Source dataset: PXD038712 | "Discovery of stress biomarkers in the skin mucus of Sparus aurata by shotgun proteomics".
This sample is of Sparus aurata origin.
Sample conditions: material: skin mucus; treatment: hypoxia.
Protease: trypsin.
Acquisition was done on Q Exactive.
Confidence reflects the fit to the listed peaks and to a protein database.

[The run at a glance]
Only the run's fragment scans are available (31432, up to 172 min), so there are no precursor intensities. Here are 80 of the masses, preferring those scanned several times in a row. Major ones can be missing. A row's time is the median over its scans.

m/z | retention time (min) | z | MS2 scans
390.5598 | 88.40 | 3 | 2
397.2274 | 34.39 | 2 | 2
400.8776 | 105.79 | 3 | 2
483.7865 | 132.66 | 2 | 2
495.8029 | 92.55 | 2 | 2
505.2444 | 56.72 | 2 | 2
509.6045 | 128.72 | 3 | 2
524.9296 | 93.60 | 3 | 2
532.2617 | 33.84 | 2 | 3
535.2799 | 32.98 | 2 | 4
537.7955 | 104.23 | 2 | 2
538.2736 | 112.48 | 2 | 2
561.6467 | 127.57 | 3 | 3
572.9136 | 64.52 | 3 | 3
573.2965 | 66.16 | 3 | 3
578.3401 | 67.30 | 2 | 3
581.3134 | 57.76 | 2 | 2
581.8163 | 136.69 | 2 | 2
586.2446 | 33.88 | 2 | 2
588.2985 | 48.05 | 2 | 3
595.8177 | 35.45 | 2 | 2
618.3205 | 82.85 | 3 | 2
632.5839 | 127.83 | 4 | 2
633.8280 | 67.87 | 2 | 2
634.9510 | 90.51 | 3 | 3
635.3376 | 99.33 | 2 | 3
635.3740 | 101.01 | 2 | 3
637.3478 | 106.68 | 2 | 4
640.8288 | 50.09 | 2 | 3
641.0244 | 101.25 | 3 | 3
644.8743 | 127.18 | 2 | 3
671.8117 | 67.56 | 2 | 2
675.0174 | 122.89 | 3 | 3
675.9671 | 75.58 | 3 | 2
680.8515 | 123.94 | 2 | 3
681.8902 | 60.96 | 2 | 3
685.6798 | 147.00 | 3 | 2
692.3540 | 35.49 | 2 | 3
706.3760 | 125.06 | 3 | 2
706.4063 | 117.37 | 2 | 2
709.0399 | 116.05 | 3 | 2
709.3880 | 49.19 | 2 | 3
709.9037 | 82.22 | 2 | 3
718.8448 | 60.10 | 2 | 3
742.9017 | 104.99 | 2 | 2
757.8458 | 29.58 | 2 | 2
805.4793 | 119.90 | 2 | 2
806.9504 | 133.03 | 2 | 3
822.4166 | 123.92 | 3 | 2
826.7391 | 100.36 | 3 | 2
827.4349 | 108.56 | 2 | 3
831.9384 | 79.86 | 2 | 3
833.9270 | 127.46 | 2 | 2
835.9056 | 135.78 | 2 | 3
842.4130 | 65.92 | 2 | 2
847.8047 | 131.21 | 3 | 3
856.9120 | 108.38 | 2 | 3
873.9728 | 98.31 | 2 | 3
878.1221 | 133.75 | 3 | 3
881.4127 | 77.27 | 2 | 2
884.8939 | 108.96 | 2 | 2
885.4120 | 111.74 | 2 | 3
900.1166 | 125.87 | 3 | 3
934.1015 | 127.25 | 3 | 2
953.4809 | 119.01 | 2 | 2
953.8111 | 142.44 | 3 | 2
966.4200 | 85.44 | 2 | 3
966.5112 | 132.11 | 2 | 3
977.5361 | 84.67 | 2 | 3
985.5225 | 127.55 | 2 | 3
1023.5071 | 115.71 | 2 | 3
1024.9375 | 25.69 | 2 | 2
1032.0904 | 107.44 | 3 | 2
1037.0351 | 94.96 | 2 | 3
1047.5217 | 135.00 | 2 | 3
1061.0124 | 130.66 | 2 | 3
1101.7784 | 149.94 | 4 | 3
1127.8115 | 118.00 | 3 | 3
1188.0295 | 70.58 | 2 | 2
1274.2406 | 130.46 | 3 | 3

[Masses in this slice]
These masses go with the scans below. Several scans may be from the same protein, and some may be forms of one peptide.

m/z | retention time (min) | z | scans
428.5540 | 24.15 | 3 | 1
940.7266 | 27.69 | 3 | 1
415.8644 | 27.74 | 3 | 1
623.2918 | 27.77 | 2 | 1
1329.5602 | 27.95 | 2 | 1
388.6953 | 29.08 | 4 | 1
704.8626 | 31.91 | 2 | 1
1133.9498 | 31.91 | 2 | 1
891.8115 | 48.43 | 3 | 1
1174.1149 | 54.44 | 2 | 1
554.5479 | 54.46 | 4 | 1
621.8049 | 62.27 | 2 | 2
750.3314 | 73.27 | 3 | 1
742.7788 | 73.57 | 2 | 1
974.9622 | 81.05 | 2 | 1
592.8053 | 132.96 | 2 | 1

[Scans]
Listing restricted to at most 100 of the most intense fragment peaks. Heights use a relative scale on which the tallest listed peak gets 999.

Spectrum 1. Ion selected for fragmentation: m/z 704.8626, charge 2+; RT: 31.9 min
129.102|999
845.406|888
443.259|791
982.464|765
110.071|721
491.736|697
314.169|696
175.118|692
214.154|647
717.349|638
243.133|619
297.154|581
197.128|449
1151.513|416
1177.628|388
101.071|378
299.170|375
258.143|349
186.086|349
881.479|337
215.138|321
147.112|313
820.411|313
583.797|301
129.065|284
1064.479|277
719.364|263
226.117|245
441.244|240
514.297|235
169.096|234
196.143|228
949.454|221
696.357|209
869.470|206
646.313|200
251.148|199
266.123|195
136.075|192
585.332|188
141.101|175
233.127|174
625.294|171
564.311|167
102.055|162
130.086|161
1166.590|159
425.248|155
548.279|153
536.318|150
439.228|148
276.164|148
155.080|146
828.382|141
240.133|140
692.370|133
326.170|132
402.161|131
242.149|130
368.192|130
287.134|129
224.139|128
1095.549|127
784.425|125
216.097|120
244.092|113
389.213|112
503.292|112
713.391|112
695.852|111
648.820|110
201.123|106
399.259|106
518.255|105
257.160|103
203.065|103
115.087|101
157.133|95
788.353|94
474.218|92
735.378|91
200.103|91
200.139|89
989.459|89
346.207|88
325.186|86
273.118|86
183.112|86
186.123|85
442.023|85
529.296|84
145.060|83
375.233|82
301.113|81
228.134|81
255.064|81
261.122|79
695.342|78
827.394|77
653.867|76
Leading candidate: LEALHQAQEVDR (secure, 99%)
Matched peaks:
- 175.118: y1
- 389.213: y3
- 518.255: y4
- 646.313: y5
- 717.349: y6
- 845.406: y7
- 982.464: y8
- 491.736: y8^2
- 1095.549: y9
- 548.279: y9^2
- 1166.590: y10
- 583.797: y10^2
- 243.133: b2
- 314.169: b3
- 564.311: b5
- 692.370: b6
- 273.118: y2-NH3
- 827.394: y7-H2O
- 828.382: y7-NH3
- 215.138: a2
- 536.318: a5
- 695.852: prec-H2O^2
- 101.071: immonium Q
- 102.055: immonium E
- 110.071: immonium H
Further peaks fit a co-eluting peptide: QITGQDYKPGAAPAQAAPAQK, 3+, precursor 704.37. Ions: y1 147.112, b2 242.149, y3 346.207, y4 443.259, y5 514.297, y6 585.332, y7 713.391, y8 784.425, y9 881.479, y13 1177.628

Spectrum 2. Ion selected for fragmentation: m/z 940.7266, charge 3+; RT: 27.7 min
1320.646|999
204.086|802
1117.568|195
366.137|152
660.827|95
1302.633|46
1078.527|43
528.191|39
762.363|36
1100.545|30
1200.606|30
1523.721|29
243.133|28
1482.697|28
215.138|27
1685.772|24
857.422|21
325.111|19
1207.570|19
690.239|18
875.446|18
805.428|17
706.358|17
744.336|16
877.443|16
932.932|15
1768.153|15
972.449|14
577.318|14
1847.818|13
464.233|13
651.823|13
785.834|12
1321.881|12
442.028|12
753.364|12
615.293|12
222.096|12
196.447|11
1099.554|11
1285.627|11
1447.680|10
Leading candidate: LEGSEVELN[Glycan:HexNAc2Hex8]K (probable, 90%)
Matched peaks:
- 875.446: y8
- 243.133: b2
- 615.293: b6
- 744.336: b7
- 857.422: b8
- 215.138: a2
- 204.086: HexNAc oxonium
- 366.137: HexHexNAc oxonium
- 528.191: Hex2HexNAc oxonium
- 660.827: Y1^2
- 762.363: Y2^2
- 1117.568: Y0
- 1320.646: Y1
- 1523.721: Y2
- 1685.772: Y3
- 1847.818: Y4

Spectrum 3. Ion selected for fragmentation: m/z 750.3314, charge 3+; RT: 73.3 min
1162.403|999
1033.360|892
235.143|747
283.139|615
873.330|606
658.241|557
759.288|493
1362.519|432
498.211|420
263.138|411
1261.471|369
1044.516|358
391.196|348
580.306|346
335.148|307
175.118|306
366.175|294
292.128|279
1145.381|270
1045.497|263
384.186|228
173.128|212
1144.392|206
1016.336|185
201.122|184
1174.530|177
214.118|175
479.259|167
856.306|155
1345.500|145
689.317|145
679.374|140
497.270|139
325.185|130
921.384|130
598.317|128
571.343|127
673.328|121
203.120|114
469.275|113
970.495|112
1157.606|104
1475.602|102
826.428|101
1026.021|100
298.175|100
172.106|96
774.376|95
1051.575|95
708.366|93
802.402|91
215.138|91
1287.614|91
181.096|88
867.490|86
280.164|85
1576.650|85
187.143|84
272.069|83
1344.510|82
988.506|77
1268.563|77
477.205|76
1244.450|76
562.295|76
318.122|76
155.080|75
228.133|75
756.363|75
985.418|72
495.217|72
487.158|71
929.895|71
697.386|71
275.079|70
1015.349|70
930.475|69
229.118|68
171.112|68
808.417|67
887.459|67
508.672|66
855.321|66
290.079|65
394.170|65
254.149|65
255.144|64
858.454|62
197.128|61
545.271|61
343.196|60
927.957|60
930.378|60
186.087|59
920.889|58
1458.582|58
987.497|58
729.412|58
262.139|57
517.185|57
Leading candidate: VYQPGQTLTVEC[Carbamidomethyl]NTC[Carbamidomethyl]YC[Carbamidomethyl]R (secure, 99%)
Matched peaks:
- 175.118: y1
- 335.148: y2
- 498.211: y3
- 658.241: y4
- 759.288: y5
- 873.330: y6
- 1033.360: y7
- 517.185: y7^2
- 1162.403: y8
- 1261.471: y9
- 1362.519: y10
- 1475.602: y11
- 1576.650: y12
- 929.895: y15^2
- 263.138: b2
- 391.196: b3
- 545.271: b5
- 673.328: b6
- 774.376: b7
- 887.459: b8
- 988.506: b9
- 318.122: y2-NH3
- 855.321: y6-H2O
- 856.306: y6-NH3
- 1015.349: y7-H2O
- 1016.336: y7-NH3
- 508.672: y7-NH3^2
- 1144.392: y8-H2O
- 1145.381: y8-NH3
- 1244.450: y9-NH3
- 1344.510: y10-H2O
- 1345.500: y10-NH3
- 1458.582: y11-NH3
- 920.889: y15-H2O^2
- 921.384: y15-NH3^2
- 985.418: y16-NH3^2
- 756.363: b7-H2O
- 970.495: b9-H2O
- 235.143: a2
- 155.080: PG internal
- 173.128: TV-CO internal
- 186.087: GQ internal
- 187.143: TL-CO internal
- 197.128: TL-H2O internal
- 201.122: TV internal
- 215.138: TL internal
- 229.118: VE internal
- 272.069: EC[Carbamidomethyl]-H2O internal
- 275.079: C[Carbamidomethyl]N internal
- 283.139: QPG internal
- 290.079: EC[Carbamidomethyl] internal
- 292.128: YQ internal
- 325.185: QTL-H2O internal
- 343.196: QTL internal
- 384.186: PGQT internal
- 497.270: PGQTL internal
- 598.317: PGQTLT internal
Further peaks fit a co-eluting peptide: VNLEDQINEAEAR, 2+, precursor 750.87. Ions: b2 214.118, y6 689.317, y7 802.402, y10 1174.530, y11 1287.614

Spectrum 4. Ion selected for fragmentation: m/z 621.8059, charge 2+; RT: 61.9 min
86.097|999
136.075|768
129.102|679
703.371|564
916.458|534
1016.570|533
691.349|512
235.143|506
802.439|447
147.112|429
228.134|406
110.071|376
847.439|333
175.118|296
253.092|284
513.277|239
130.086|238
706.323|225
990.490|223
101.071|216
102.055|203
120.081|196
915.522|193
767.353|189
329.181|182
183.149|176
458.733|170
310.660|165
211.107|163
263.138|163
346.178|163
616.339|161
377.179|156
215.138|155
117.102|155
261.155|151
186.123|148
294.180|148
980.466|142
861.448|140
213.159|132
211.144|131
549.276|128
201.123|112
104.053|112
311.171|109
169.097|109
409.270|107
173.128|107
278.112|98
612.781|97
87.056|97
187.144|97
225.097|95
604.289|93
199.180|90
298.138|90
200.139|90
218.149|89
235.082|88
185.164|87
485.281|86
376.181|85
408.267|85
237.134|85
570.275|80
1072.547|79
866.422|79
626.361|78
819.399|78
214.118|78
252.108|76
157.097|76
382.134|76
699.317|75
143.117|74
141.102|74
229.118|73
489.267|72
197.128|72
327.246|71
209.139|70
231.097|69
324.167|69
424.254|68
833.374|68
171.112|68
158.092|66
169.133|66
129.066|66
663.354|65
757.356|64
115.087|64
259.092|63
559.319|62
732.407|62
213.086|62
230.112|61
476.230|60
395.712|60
Leading candidate: VYNVYDIDNK (secure, 99%)
Matched peaks:
- 147.112: y1
- 261.155: y2
- 376.181: y3
- 489.267: y4
- 604.289: y5
- 767.353: y6
- 866.422: y7
- 980.466: y8
- 263.138: b2
- 377.179: b3
- 129.102: y1-H2O
- 130.086: y1-NH3
- 235.143: a2
- 86.097: immonium L/I
- 87.056: immonium N
- 136.075: immonium Y
Further peaks fit a co-eluting peptide: HVSPAGAAVGVPLTEEEAK, 3+, precursor 621.33. Ions: y2 218.149, b2 237.134, b3 324.167, y4 476.230, b6 549.276, b8 691.349, y6 706.323, b10 847.439, y8 916.458, y10 1072.547

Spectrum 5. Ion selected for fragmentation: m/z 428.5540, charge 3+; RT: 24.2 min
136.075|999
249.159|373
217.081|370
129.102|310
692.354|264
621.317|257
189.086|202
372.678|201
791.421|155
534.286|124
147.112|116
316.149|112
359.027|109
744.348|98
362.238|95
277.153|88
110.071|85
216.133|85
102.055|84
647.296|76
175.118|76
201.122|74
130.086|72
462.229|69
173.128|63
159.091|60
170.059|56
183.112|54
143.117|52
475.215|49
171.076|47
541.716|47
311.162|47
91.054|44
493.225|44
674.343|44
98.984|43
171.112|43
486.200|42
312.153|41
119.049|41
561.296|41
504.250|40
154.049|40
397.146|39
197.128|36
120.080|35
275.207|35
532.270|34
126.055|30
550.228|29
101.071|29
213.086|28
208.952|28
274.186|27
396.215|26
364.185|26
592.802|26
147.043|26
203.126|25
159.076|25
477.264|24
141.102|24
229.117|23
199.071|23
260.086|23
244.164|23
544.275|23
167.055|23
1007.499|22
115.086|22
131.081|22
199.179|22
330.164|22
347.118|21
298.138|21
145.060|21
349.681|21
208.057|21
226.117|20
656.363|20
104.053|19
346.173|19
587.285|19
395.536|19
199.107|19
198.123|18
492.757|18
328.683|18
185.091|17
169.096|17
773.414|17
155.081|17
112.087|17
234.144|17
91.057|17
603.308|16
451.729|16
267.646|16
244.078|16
Leading candidate: YLSEVASGDSKK (secure, 99%)
Matched peaks:
- 147.112: y1
- 275.207: y2
- 362.238: y3
- 477.264: y4
- 534.286: y5
- 267.646: y5^2
- 621.317: y6
- 311.162: y6^2
- 692.354: y7
- 791.421: y8
- 396.215: y8^2
- 1007.499: y10
- 504.250: y10^2
- 277.153: b2
- 364.185: b3
- 493.225: b4
- 129.102: y1-H2O
- 130.086: y1-NH3
- 603.308: y6-H2O
- 674.343: y7-H2O
- 773.414: y8-H2O
- 451.729: y9-H2O^2
- 346.173: b3-H2O
- 475.215: b4-H2O
- 249.159: a2
- 131.081: AS-CO internal
- 143.117: VA-CO internal
- 145.060: SG internal
- 159.076: AS internal
- 171.112: VA internal
- 173.128: LS-CO internal
- 183.112: LS-H2O internal
- 189.086: SE-CO internal
- 198.123: SK-H2O internal
- 199.071: SE-H2O internal
- 201.122: LS internal
- 216.133: SK internal
- 217.081: SE internal
- 229.117: EV internal
- 260.086: SGD internal
- 298.138: SEV-H2O internal
- 312.153: LSE-H2O internal
- 316.149: SEV internal
- 330.164: LSE internal
- 347.118: SGDS internal
- 102.055: immonium E
- 136.075: immonium Y

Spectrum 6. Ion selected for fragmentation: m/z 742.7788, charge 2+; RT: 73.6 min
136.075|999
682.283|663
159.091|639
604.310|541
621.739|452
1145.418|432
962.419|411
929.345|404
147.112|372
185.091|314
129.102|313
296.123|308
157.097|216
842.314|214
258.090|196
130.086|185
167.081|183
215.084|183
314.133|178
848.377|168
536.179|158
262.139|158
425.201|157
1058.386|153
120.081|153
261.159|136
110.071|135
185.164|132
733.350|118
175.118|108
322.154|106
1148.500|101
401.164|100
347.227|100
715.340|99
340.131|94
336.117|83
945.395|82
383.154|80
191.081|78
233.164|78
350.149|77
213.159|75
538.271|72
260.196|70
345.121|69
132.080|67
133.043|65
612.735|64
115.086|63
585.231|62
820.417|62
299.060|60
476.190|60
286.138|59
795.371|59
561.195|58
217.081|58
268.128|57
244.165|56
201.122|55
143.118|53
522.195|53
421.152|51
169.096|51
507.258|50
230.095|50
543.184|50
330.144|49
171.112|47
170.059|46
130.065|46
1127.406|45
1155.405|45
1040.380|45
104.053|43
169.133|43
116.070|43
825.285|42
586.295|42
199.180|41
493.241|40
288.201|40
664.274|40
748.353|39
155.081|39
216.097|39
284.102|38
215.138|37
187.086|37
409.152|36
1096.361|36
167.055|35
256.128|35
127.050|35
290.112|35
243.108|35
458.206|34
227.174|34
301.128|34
Leading candidate: C[Pyro-carbamidomethyl]VPSESC[Carbamidomethyl]PC[Carbamidomethyl]YDK (favoured, 75%)
Matched peaks:
- 147.112: y1
- 262.139: y2
- 425.201: y3
- 585.231: y4
- 682.283: y5
- 842.314: y6
- 929.345: y7
- 1058.386: y8
- 1145.418: y9
- 621.739: y10^2
- 340.131: b3
- 129.102: y1-H2O
- 130.086: y1-NH3
- 664.274: y5-H2O
- 825.285: y6-NH3
- 1040.380: y8-H2O
- 1127.406: y9-H2O
- 612.735: y10-H2O^2
- 409.152: b4-H2O
- 215.084: a2
- 296.123: PSE-H2O internal
- 314.133: PSE internal
- 345.121: SC[Carbamidomethyl]P internal
- 401.164: PSES internal
- 421.152: PC[Carbamidomethyl]Y internal
- 536.179: PC[Carbamidomethyl]YD internal
- 561.195: PSESC[Carbamidomethyl] internal
- 133.043: immonium C(cam)
- 136.075: immonium Y

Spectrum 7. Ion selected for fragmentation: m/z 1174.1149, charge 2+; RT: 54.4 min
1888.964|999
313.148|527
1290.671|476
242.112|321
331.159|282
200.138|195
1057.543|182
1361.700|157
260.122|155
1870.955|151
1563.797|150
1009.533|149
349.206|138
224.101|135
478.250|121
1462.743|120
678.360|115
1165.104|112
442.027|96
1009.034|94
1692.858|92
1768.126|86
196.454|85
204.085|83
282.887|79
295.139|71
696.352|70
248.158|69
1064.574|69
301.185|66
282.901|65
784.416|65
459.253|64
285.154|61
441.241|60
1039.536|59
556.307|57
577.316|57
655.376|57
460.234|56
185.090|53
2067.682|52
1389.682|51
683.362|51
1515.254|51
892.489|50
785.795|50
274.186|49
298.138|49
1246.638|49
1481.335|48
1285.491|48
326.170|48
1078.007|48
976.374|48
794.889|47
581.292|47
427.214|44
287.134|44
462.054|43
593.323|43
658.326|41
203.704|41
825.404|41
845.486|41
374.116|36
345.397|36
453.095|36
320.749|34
Leading candidate: GTTAKPVETTAPEATTLTVETTK (secure, 99%)
Matched peaks:
- 248.158: y2
- 349.206: y3
- 478.250: y4
- 577.316: y5
- 678.360: y6
- 892.489: y8
- 1064.574: y10
- 1290.671: y12
- 1361.700: y13
- 1462.743: y14
- 1563.797: y15
- 1692.858: y16
- 1888.964: y18
- 1009.034: y19^2
- 260.122: b3
- 331.159: b4
- 459.253: b5
- 556.307: b6
- 655.376: b7
- 784.416: b8
- 1057.543: b11
- 460.234: y4-H2O
- 1870.955: y18-H2O
- 242.112: b3-H2O
- 313.148: b4-H2O
- 441.241: b5-H2O
- 1039.536: b11-H2O
- 1165.104: prec-H2O^2
- 200.138: AK internal
- 298.138: APE internal
- 301.185: TAK internal
- 326.170: PVE internal
- 427.214: PVET internal
- 1009.533: y19^2 13C

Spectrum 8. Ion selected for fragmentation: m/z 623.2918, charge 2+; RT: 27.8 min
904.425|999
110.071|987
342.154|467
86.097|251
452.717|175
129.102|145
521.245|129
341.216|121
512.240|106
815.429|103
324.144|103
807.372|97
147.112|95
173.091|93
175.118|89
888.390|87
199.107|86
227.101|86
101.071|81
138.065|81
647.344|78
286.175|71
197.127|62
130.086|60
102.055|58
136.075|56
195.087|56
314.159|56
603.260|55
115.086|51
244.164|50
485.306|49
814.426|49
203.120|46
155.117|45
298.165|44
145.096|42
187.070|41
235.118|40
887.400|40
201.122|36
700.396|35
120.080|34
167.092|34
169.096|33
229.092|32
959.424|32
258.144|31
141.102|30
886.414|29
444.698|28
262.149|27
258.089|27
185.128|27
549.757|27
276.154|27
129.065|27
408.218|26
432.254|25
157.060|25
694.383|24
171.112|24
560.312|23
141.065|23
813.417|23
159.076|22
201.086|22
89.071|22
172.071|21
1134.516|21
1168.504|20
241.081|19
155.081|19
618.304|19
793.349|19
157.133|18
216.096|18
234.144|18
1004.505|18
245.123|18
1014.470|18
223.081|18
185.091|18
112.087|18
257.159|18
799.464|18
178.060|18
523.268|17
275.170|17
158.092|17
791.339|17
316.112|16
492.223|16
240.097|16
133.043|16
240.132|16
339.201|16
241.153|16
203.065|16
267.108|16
Leading candidate: FGHPC[Carbamidomethyl]SQGISR (secure, 99%)
Matched peaks:
- 175.118: y1
- 262.149: y2
- 432.254: y4
- 560.312: y5
- 647.344: y6
- 807.372: y7
- 904.425: y8
- 452.717: y8^2
- 521.245: y9^2
- 549.757: y10^2
- 342.154: b3
- 158.092: y1-NH3
- 245.123: y2-NH3
- 886.414: y8-H2O
- 887.400: y8-NH3
- 512.240: y9-H2O^2
- 324.144: b3-H2O
- 314.159: a3
- 167.092: GH-CO internal
- 171.112: GI internal
- 195.087: GH internal
- 201.122: IS internal
- 216.096: SQ internal
- 235.118: HP internal
- 240.132: GIS-H2O internal
- 258.089: PC[Carbamidomethyl] internal
- 258.144: GIS internal
- 86.097: immonium L/I
- 101.071: immonium Q
- 110.071: immonium H
- 112.087: immonium R-NH3
- 120.080: immonium F
- 133.043: immonium C(cam)

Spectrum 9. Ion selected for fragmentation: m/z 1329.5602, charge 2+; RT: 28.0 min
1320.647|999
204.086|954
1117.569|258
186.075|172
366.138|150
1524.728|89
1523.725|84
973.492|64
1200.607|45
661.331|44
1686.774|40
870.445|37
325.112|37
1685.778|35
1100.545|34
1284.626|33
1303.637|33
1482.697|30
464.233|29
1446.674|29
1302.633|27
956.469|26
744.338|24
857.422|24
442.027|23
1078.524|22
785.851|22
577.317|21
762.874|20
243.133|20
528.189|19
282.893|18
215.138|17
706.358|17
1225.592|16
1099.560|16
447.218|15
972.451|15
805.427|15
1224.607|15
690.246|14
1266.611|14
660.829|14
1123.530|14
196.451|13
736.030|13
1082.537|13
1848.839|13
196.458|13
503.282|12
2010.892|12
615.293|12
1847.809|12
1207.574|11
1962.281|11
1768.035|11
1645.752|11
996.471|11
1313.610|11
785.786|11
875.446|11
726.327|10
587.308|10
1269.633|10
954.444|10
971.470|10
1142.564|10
Leading candidate: LEGSEVELN[Glycan:HexNAc2Hex7]K (probable, 90%)
Matched peaks:
- 503.282: y4
- 875.446: y8
- 243.133: b2
- 615.293: b6
- 744.338: b7
- 857.422: b8
- 971.470: b9
- 726.327: b7-H2O
- 954.444: b9-NH3
- 215.138: a2
- 186.075: HexNAc-H2O oxonium
- 204.086: HexNAc oxonium
- 366.138: HexHexNAc oxonium
- 528.189: Hex2HexNAc oxonium
- 660.829: Y1^2
- 1117.569: Y0
- 1320.647: Y1
- 1523.725: Y2
- 1685.778: Y3
- 1847.809: Y4
- 1524.728: Y2 13C
- 1686.774: Y3 13C

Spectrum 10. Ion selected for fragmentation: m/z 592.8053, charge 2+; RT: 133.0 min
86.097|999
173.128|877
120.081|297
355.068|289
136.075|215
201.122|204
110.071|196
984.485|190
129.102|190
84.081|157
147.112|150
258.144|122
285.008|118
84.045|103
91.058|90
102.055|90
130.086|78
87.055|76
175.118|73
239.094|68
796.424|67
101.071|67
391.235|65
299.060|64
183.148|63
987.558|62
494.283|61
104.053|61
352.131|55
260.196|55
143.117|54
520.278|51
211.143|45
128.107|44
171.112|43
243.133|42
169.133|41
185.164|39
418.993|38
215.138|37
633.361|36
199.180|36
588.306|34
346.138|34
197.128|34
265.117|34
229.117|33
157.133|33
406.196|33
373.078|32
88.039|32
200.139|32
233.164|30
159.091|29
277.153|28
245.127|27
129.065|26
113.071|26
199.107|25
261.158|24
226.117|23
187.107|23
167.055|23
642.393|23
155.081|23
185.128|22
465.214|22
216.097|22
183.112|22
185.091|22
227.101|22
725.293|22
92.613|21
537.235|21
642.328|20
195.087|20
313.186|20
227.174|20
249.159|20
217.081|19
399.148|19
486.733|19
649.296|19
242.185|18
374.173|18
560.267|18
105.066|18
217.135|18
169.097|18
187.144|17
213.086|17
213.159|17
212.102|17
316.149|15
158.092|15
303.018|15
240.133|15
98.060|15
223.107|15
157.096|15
Leading candidate: SIGMYLEMLK (secure, 99%)
Matched peaks:
- 147.112: y1
- 260.196: y2
- 391.235: y3
- 520.278: y4
- 633.361: y5
- 796.424: y6
- 984.485: y8
- 201.122: b2
- 258.144: b3
- 129.102: y1-H2O
- 130.086: y1-NH3
- 242.185: y2-H2O
- 183.112: b2-H2O
- 240.133: b3-H2O
- 173.128: a2
- 143.117: IG-CO internal
- 171.112: IG internal
- 215.138: LE-CO internal
- 243.133: LE internal
- 249.159: YL-CO internal
- 277.153: YL internal
- 352.131: GMY internal
- 374.173: LEM internal
- 406.196: YLE internal
- 465.214: IGMY internal
- 537.235: MYLE internal
- 84.045: immonium E-H2O
- 84.081: immonium K-NH3
- 86.097: immonium L/I
- 102.055: immonium E
- 104.053: immonium M
- 136.075: immonium Y

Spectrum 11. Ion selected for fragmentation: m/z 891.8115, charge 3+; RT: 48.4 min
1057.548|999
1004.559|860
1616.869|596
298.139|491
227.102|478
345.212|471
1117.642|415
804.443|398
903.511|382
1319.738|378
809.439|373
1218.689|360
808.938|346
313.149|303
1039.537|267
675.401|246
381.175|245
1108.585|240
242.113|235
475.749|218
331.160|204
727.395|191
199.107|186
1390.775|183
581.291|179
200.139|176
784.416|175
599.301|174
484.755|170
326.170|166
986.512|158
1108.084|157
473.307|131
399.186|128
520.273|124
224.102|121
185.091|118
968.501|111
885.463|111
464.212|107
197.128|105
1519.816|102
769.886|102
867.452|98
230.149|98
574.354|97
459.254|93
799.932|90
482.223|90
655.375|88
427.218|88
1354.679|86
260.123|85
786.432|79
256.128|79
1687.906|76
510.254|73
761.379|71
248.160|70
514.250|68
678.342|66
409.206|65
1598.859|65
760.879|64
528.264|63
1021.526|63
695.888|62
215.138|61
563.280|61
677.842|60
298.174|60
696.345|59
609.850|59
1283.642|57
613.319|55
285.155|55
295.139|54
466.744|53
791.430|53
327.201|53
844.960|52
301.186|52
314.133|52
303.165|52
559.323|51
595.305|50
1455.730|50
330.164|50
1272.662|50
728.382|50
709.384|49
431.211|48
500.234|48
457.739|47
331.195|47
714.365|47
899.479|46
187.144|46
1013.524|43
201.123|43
Against scan 7, this peptide measures about 326.20 Da heavier. The peaks in common include that scan's b3, b4, b5, b7, b8, b11 and y2. Moved by the same mass: that scan's y3 to 675.401 (y6 here), y4 to 804.443 (y7 here), y5 to 903.511 (y8 here), y6 to 1004.559 (y9 here), y8 to 1218.689 (y11 here).
Leading candidate: GTTAKPVETTAPEATTLTVETTKPTK (secure, 99%)
Matched peaks:
- 248.160: y2
- 345.212: y3
- 473.307: y4
- 574.354: y5
- 675.401: y6
- 804.443: y7
- 903.511: y8
- 1004.559: y9
- 1117.642: y10
- 559.323: y10^2
- 1218.689: y11
- 609.850: y11^2
- 1319.738: y12
- 1390.775: y13
- 695.888: y13^2
- 1519.816: y14
- 1616.869: y15
- 808.938: y15^2
- 1687.906: y16
- 1108.084: y21^2
- 260.123: b3
- 331.160: b4
- 459.254: b5
- 655.375: b7
- 784.416: b8
- 885.463: b9
- 986.512: b10
- 1057.548: b11
- 1283.642: b13
- 1354.679: b14
- 677.842: b14^2
- 1455.730: b15
- 230.149: y2-H2O
- 327.201: y3-H2O
- 786.432: y7-H2O
- 1598.859: y15-H2O
- 799.932: y15-H2O^2
- 242.113: b3-H2O
- 313.149: b4-H2O
- 867.452: b9-H2O
- 968.501: b10-H2O
- 484.755: b10-H2O^2
- 1039.537: b11-H2O
- 520.273: b11-H2O^2
- 769.886: b16-H2O^2
- 303.165: a4
- 187.144: TL-CO internal
- 197.128: PV internal
- 199.107: PT internal
- 200.139: AK internal
- 201.123: TV internal
- 215.138: TL internal
- 227.102: PE internal
- 298.139: APE internal
- 301.186: TAK internal
- 326.170: PVE internal
- 330.164: VET internal
- 331.195: TTK internal
- 399.186: TAPE internal
- 427.218: PVET internal
- 431.211: VETT internal
- 500.234: PEATT internal
- 528.264: PVETT internal
- 599.301: PVETTA internal
- 613.319: PEATTL internal
- 678.342: b14^2 13C
- 809.439: y15^2 13C
- 1108.585: y21^2 13C

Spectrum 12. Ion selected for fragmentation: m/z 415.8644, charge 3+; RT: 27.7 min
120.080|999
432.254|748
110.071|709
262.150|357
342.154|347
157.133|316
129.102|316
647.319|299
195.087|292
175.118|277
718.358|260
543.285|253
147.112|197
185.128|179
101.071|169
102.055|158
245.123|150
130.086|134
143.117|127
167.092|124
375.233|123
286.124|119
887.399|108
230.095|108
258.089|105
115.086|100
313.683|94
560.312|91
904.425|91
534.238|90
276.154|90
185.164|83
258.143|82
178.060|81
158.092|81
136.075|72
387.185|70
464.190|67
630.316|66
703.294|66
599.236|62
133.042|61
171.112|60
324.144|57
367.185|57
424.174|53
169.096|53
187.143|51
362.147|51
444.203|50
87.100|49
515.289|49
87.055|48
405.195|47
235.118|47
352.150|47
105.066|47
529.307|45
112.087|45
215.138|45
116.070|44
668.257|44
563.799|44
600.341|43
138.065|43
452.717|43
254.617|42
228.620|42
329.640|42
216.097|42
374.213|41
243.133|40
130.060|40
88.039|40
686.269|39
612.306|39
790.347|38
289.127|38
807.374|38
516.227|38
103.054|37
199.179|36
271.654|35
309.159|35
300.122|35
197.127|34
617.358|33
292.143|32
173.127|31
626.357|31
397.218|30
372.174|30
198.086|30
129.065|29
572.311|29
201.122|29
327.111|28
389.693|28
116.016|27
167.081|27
Same neutral mass as scan 8, at another charge and at about the same time. The peaks in common include scan 8's b3, y1, y2, y4, y5, y7, y8 and y8^2.
Leading candidate: FGHPC[Carbamidomethyl]SQGISR (secure, 99%)
Matched peaks:
- 175.118: y1
- 262.150: y2
- 375.233: y3
- 432.254: y4
- 560.312: y5
- 807.374: y7
- 904.425: y8
- 452.717: y8^2
- 342.154: b3
- 599.236: b5
- 300.122: b5^2
- 686.269: b6
- 158.092: y1-NH3
- 245.123: y2-NH3
- 543.285: y5-NH3
- 271.654: y5-H2O^2
- 630.316: y6-NH3
- 790.347: y7-NH3
- 887.399: y8-NH3
- 444.203: y8-NH3^2
- 324.144: b3-H2O
- 668.257: b6-H2O
- 143.117: GI-CO internal
- 167.092: GH-CO internal
- 171.112: GI internal
- 173.127: IS-CO internal
- 195.087: GH internal
- 198.086: SQ-H2O internal
- 201.122: IS internal
- 216.097: SQ internal
- 230.095: PC[Carbamidomethyl]-CO internal
- 235.118: HP internal
- 258.089: PC[Carbamidomethyl] internal
- 258.143: GIS internal
- 101.071: immonium Q
- 110.071: immonium H
- 112.087: immonium R-NH3
- 120.080: immonium F
- 133.042: immonium C(cam)

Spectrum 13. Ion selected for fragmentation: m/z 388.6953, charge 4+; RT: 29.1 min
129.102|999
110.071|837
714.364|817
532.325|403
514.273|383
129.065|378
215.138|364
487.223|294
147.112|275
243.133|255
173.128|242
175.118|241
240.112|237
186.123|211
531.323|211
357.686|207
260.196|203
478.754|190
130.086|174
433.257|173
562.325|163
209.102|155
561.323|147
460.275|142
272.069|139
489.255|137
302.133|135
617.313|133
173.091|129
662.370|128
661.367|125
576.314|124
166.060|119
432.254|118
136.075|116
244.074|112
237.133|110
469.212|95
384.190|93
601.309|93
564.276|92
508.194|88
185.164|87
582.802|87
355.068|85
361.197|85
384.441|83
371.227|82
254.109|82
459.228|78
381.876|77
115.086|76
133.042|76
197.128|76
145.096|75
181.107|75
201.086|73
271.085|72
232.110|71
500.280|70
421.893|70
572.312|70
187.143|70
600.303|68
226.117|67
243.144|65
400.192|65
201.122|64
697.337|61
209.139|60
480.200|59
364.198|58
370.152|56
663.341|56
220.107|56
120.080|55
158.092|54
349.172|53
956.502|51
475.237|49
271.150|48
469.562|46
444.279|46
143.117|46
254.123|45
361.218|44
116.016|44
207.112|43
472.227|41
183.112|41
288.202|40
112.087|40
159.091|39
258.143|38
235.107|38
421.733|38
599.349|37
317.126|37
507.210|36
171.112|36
Leading candidate: QC[Carbamidomethyl]VHAGGKPQQWR (secure, 99%)
Matched peaks:
- 175.118: y1
- 361.197: y2
- 489.255: y3
- 617.313: y4
- 714.364: y5
- 357.686: y5^2
- 421.733: y6^2
- 956.502: y8
- 478.754: y8^2
- 514.273: y9^2
- 582.802: y10^2
- 421.893: y11^3
- 475.237: y12^3
- 158.092: y1-NH3
- 472.227: y3-NH3
- 697.337: y5-NH3
- 349.172: y5-NH3^2
- 271.085: b2-H2O
- 272.069: b2-NH3
- 370.152: b3-H2O
- 507.210: b4-H2O
- 508.194: b4-NH3
- 254.109: b4-H2O^2
- 384.190: prec-H2O^4
- 384.441: prec-NH3^4
- 243.144: GGK internal
- 110.071: immonium H
- 112.087: immonium R-NH3
- 133.042: immonium C(cam)
- 159.091: immonium W

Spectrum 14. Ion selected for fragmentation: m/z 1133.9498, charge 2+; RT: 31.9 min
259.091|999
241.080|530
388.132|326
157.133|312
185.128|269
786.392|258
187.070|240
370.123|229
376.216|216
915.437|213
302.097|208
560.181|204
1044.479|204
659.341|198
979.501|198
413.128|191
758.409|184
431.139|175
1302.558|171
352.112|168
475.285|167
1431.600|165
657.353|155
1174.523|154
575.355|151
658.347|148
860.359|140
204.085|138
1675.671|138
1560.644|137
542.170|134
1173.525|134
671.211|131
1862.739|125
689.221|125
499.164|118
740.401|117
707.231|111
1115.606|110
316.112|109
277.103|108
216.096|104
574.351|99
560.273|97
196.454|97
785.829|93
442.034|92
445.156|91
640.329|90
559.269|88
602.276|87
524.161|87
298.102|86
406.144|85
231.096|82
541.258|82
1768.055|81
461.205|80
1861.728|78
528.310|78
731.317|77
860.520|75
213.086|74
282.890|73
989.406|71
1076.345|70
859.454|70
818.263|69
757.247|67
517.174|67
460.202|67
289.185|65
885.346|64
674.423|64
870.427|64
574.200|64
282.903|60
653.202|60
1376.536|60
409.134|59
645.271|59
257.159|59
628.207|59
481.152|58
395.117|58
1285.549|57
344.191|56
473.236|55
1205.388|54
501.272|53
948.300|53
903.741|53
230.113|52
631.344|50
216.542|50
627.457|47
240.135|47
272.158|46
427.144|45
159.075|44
Leading candidate: AISQKEEEEEEEEDGEEEE (secure, 99%)
Matched peaks:
- 277.103: y2
- 406.144: y3
- 707.231: y6
- 185.128: b2
- 272.158: b3
- 528.310: b5
- 657.353: b6
- 786.392: b7
- 915.437: b8
- 1044.479: b9
- 1173.525: b10
- 1302.558: b11
- 1431.600: b12
- 1560.644: b13
- 1675.671: b14
- 1861.728: b16
- 259.091: y2-H2O
- 388.132: y3-H2O
- 517.174: y4-H2O
- 574.200: y5-H2O
- 689.221: y6-H2O
- 818.263: y7-H2O
- 1076.345: y9-H2O
- 1205.388: y10-H2O
- 640.329: b6-NH3
- 157.133: a2
- 298.102: GEE-H2O internal
- 302.097: EDG internal
- 316.112: GEE internal
- 344.191: SQK internal
- 431.139: EEDG internal
- 445.156: GEEE internal
- 473.236: SQKE internal
- 1174.523: b10 13C
- 1862.739: b16 13C

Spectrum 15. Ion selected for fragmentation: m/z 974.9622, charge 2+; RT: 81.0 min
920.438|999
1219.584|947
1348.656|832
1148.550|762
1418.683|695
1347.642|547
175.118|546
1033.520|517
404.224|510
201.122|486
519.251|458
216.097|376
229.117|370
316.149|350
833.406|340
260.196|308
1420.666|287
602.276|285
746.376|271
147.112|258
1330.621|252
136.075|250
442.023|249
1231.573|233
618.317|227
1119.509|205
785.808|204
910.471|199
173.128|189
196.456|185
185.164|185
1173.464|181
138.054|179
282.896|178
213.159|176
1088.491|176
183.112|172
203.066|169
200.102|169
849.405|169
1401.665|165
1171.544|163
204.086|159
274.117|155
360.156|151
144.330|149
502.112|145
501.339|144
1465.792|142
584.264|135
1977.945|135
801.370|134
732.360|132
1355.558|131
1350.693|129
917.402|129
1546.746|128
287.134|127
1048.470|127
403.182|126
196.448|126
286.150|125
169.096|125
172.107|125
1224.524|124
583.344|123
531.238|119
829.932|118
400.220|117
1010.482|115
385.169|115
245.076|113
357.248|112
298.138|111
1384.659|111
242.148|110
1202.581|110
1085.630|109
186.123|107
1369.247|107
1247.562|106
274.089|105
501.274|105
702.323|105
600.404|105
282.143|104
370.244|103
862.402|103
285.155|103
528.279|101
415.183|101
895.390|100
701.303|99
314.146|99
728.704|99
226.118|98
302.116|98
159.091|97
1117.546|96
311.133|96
Leading candidate: SDLSQAQADLSSQVDTQR (secure, 99%)
Matched peaks:
- 175.118: y1
- 404.224: y3
- 519.251: y4
- 618.317: y5
- 746.376: y6
- 833.406: y7
- 920.438: y8
- 1033.520: y9
- 1148.550: y10
- 1219.584: y11
- 1347.642: y12
- 1418.683: y13
- 1546.746: y14
- 203.066: b2
- 316.149: b3
- 403.182: b4
- 531.238: b5
- 602.276: b6
- 801.370: b8
- 286.150: y2-NH3
- 1330.621: y12-NH3
- 1401.665: y13-NH3
- 298.138: b3-H2O
- 385.169: b4-H2O
- 584.264: b6-H2O
- 172.107: QA-CO internal
- 173.128: LS-CO internal
- 183.112: LS-H2O internal
- 200.102: QA internal
- 201.122: LS internal
- 216.097: SQ internal
- 229.117: DL internal
- 287.134: SQA internal
- 400.220: LSQA internal
- 1348.656: y12 13C

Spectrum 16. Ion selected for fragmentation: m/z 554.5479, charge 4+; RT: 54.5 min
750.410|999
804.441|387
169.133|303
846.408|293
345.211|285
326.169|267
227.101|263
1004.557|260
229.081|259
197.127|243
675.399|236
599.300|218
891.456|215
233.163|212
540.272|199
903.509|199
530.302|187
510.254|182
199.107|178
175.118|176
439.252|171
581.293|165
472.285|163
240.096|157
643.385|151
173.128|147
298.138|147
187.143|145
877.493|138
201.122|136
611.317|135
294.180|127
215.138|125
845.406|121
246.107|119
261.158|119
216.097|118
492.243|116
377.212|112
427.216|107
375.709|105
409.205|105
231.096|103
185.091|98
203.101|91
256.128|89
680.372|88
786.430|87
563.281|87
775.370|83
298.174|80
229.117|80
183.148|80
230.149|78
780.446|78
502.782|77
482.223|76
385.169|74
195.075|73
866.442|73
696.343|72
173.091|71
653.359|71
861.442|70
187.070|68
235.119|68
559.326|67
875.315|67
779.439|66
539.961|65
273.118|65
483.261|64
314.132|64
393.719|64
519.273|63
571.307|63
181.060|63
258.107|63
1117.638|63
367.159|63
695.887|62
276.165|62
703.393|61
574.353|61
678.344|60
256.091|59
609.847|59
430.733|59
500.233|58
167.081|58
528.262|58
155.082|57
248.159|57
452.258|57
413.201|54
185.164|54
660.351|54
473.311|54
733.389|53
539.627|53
Against scan 11, this peptide measures about 458.25 Da lighter. Shared peaks include scan 11's y6, y7, y8, y9, y10, y10^2, y11^2 and y13^2. Moved by the same mass: that scan's b7 to 197.127 (b2 here), b8 to 326.169 (b3 here), b9 to 427.216 (b4 here), b10 to 528.262 (b5 here), b11 to 599.300 (b6 here).
Leading candidate: PVETTAPEATTLTVETTKPTK (secure, 99%)
Matched peaks:
- 248.159: y2
- 345.211: y3
- 574.353: y5
- 675.399: y6
- 804.441: y7
- 903.509: y8
- 452.258: y8^2
- 1004.557: y9
- 502.782: y9^2
- 1117.638: y10
- 559.326: y10^2
- 609.847: y11^2
- 695.887: y13^2
- 539.627: y15^3
- 197.127: b2
- 326.169: b3
- 427.216: b4
- 528.262: b5
- 599.300: b6
- 230.149: y2-H2O
- 786.430: y7-H2O
- 393.719: y7-H2O^2
- 409.205: b4-H2O
- 510.254: b5-H2O
- 581.293: b6-H2O
- 678.344: b7-H2O
- 169.133: a2
- 298.174: a3
- 571.307: a6
- 298.138: APE internal
- 500.233: PEATT internal
- 539.961: y15^3 13C

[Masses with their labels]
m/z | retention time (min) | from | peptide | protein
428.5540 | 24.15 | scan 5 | YLSEVASGDSKK | YWHAB
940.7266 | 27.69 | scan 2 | LEGSEVELN[Glycan:HexNAc2Hex8]K | VWFD domain-containing protein (A0A671UB16)
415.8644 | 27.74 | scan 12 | FGHPC[Carbamidomethyl]SQGISR | VWFD domain-containing protein (A0A671UB16)
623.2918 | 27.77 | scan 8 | FGHPC[Carbamidomethyl]SQGISR | VWFD domain-containing protein (A0A671UB16)
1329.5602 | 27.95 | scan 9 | LEGSEVELN[Glycan:HexNAc2Hex7]K | VWFD domain-containing protein (A0A671UB16)
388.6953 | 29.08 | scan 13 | QC[Carbamidomethyl]VHAGGKPQQWR | VWFD domain-containing protein (A0A671UB16)
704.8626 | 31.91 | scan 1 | LEALHQAQEVDR | NEMF
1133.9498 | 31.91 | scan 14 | AISQKEEEEEEEEDGEEEE | IFI35
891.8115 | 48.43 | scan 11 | GTTAKPVETTAPEATTLTVETTKPTK | VWFD domain-containing protein (A0A671UB16)
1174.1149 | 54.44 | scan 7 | GTTAKPVETTAPEATTLTVETTK | VWFD domain-containing protein (A0A671UB16)
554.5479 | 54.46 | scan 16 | PVETTAPEATTLTVETTKPTK | VWFD domain-containing protein (A0A671UB16)
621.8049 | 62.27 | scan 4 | VYNVYDIDNK | NEMF
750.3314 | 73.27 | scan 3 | VYQPGQTLTVEC[Carbamidomethyl]NTC[Carbamidomethyl]YC[Carbamidomethyl]R | VWFD domain-containing protein (A0A671UB16)
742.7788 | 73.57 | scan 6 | C[Pyro-carbamidomethyl]VPSESC[Carbamidomethyl]PC[Carbamidomethyl]YDK (uncertain) | VWFD domain-containing protein (A0A671UB16), if the peptide is right
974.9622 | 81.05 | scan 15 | SDLSQAQADLSSQVDTQR | GCC2
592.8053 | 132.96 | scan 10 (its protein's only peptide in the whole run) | SIGMYLEMLK | ECI1 (rests on one peptide)

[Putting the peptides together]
- Scans 1 and 4: 2 peptides of Ribosome quality control complex subunit NEMF (NEMF, A0A671V5B2). These scans cover residues 26-35 and 335-346 of its 1073 residues.
- Scans 2, 3, 7, 8, 9, 11, 12, 13 and 16: 7 peptides of VWFD domain-containing protein (A0A671UB16). These scans cover residues 94-103, 216-228, 495-505, 753-770 and 1255-1280 of its 1468 residues. Scan 6 may belong here too.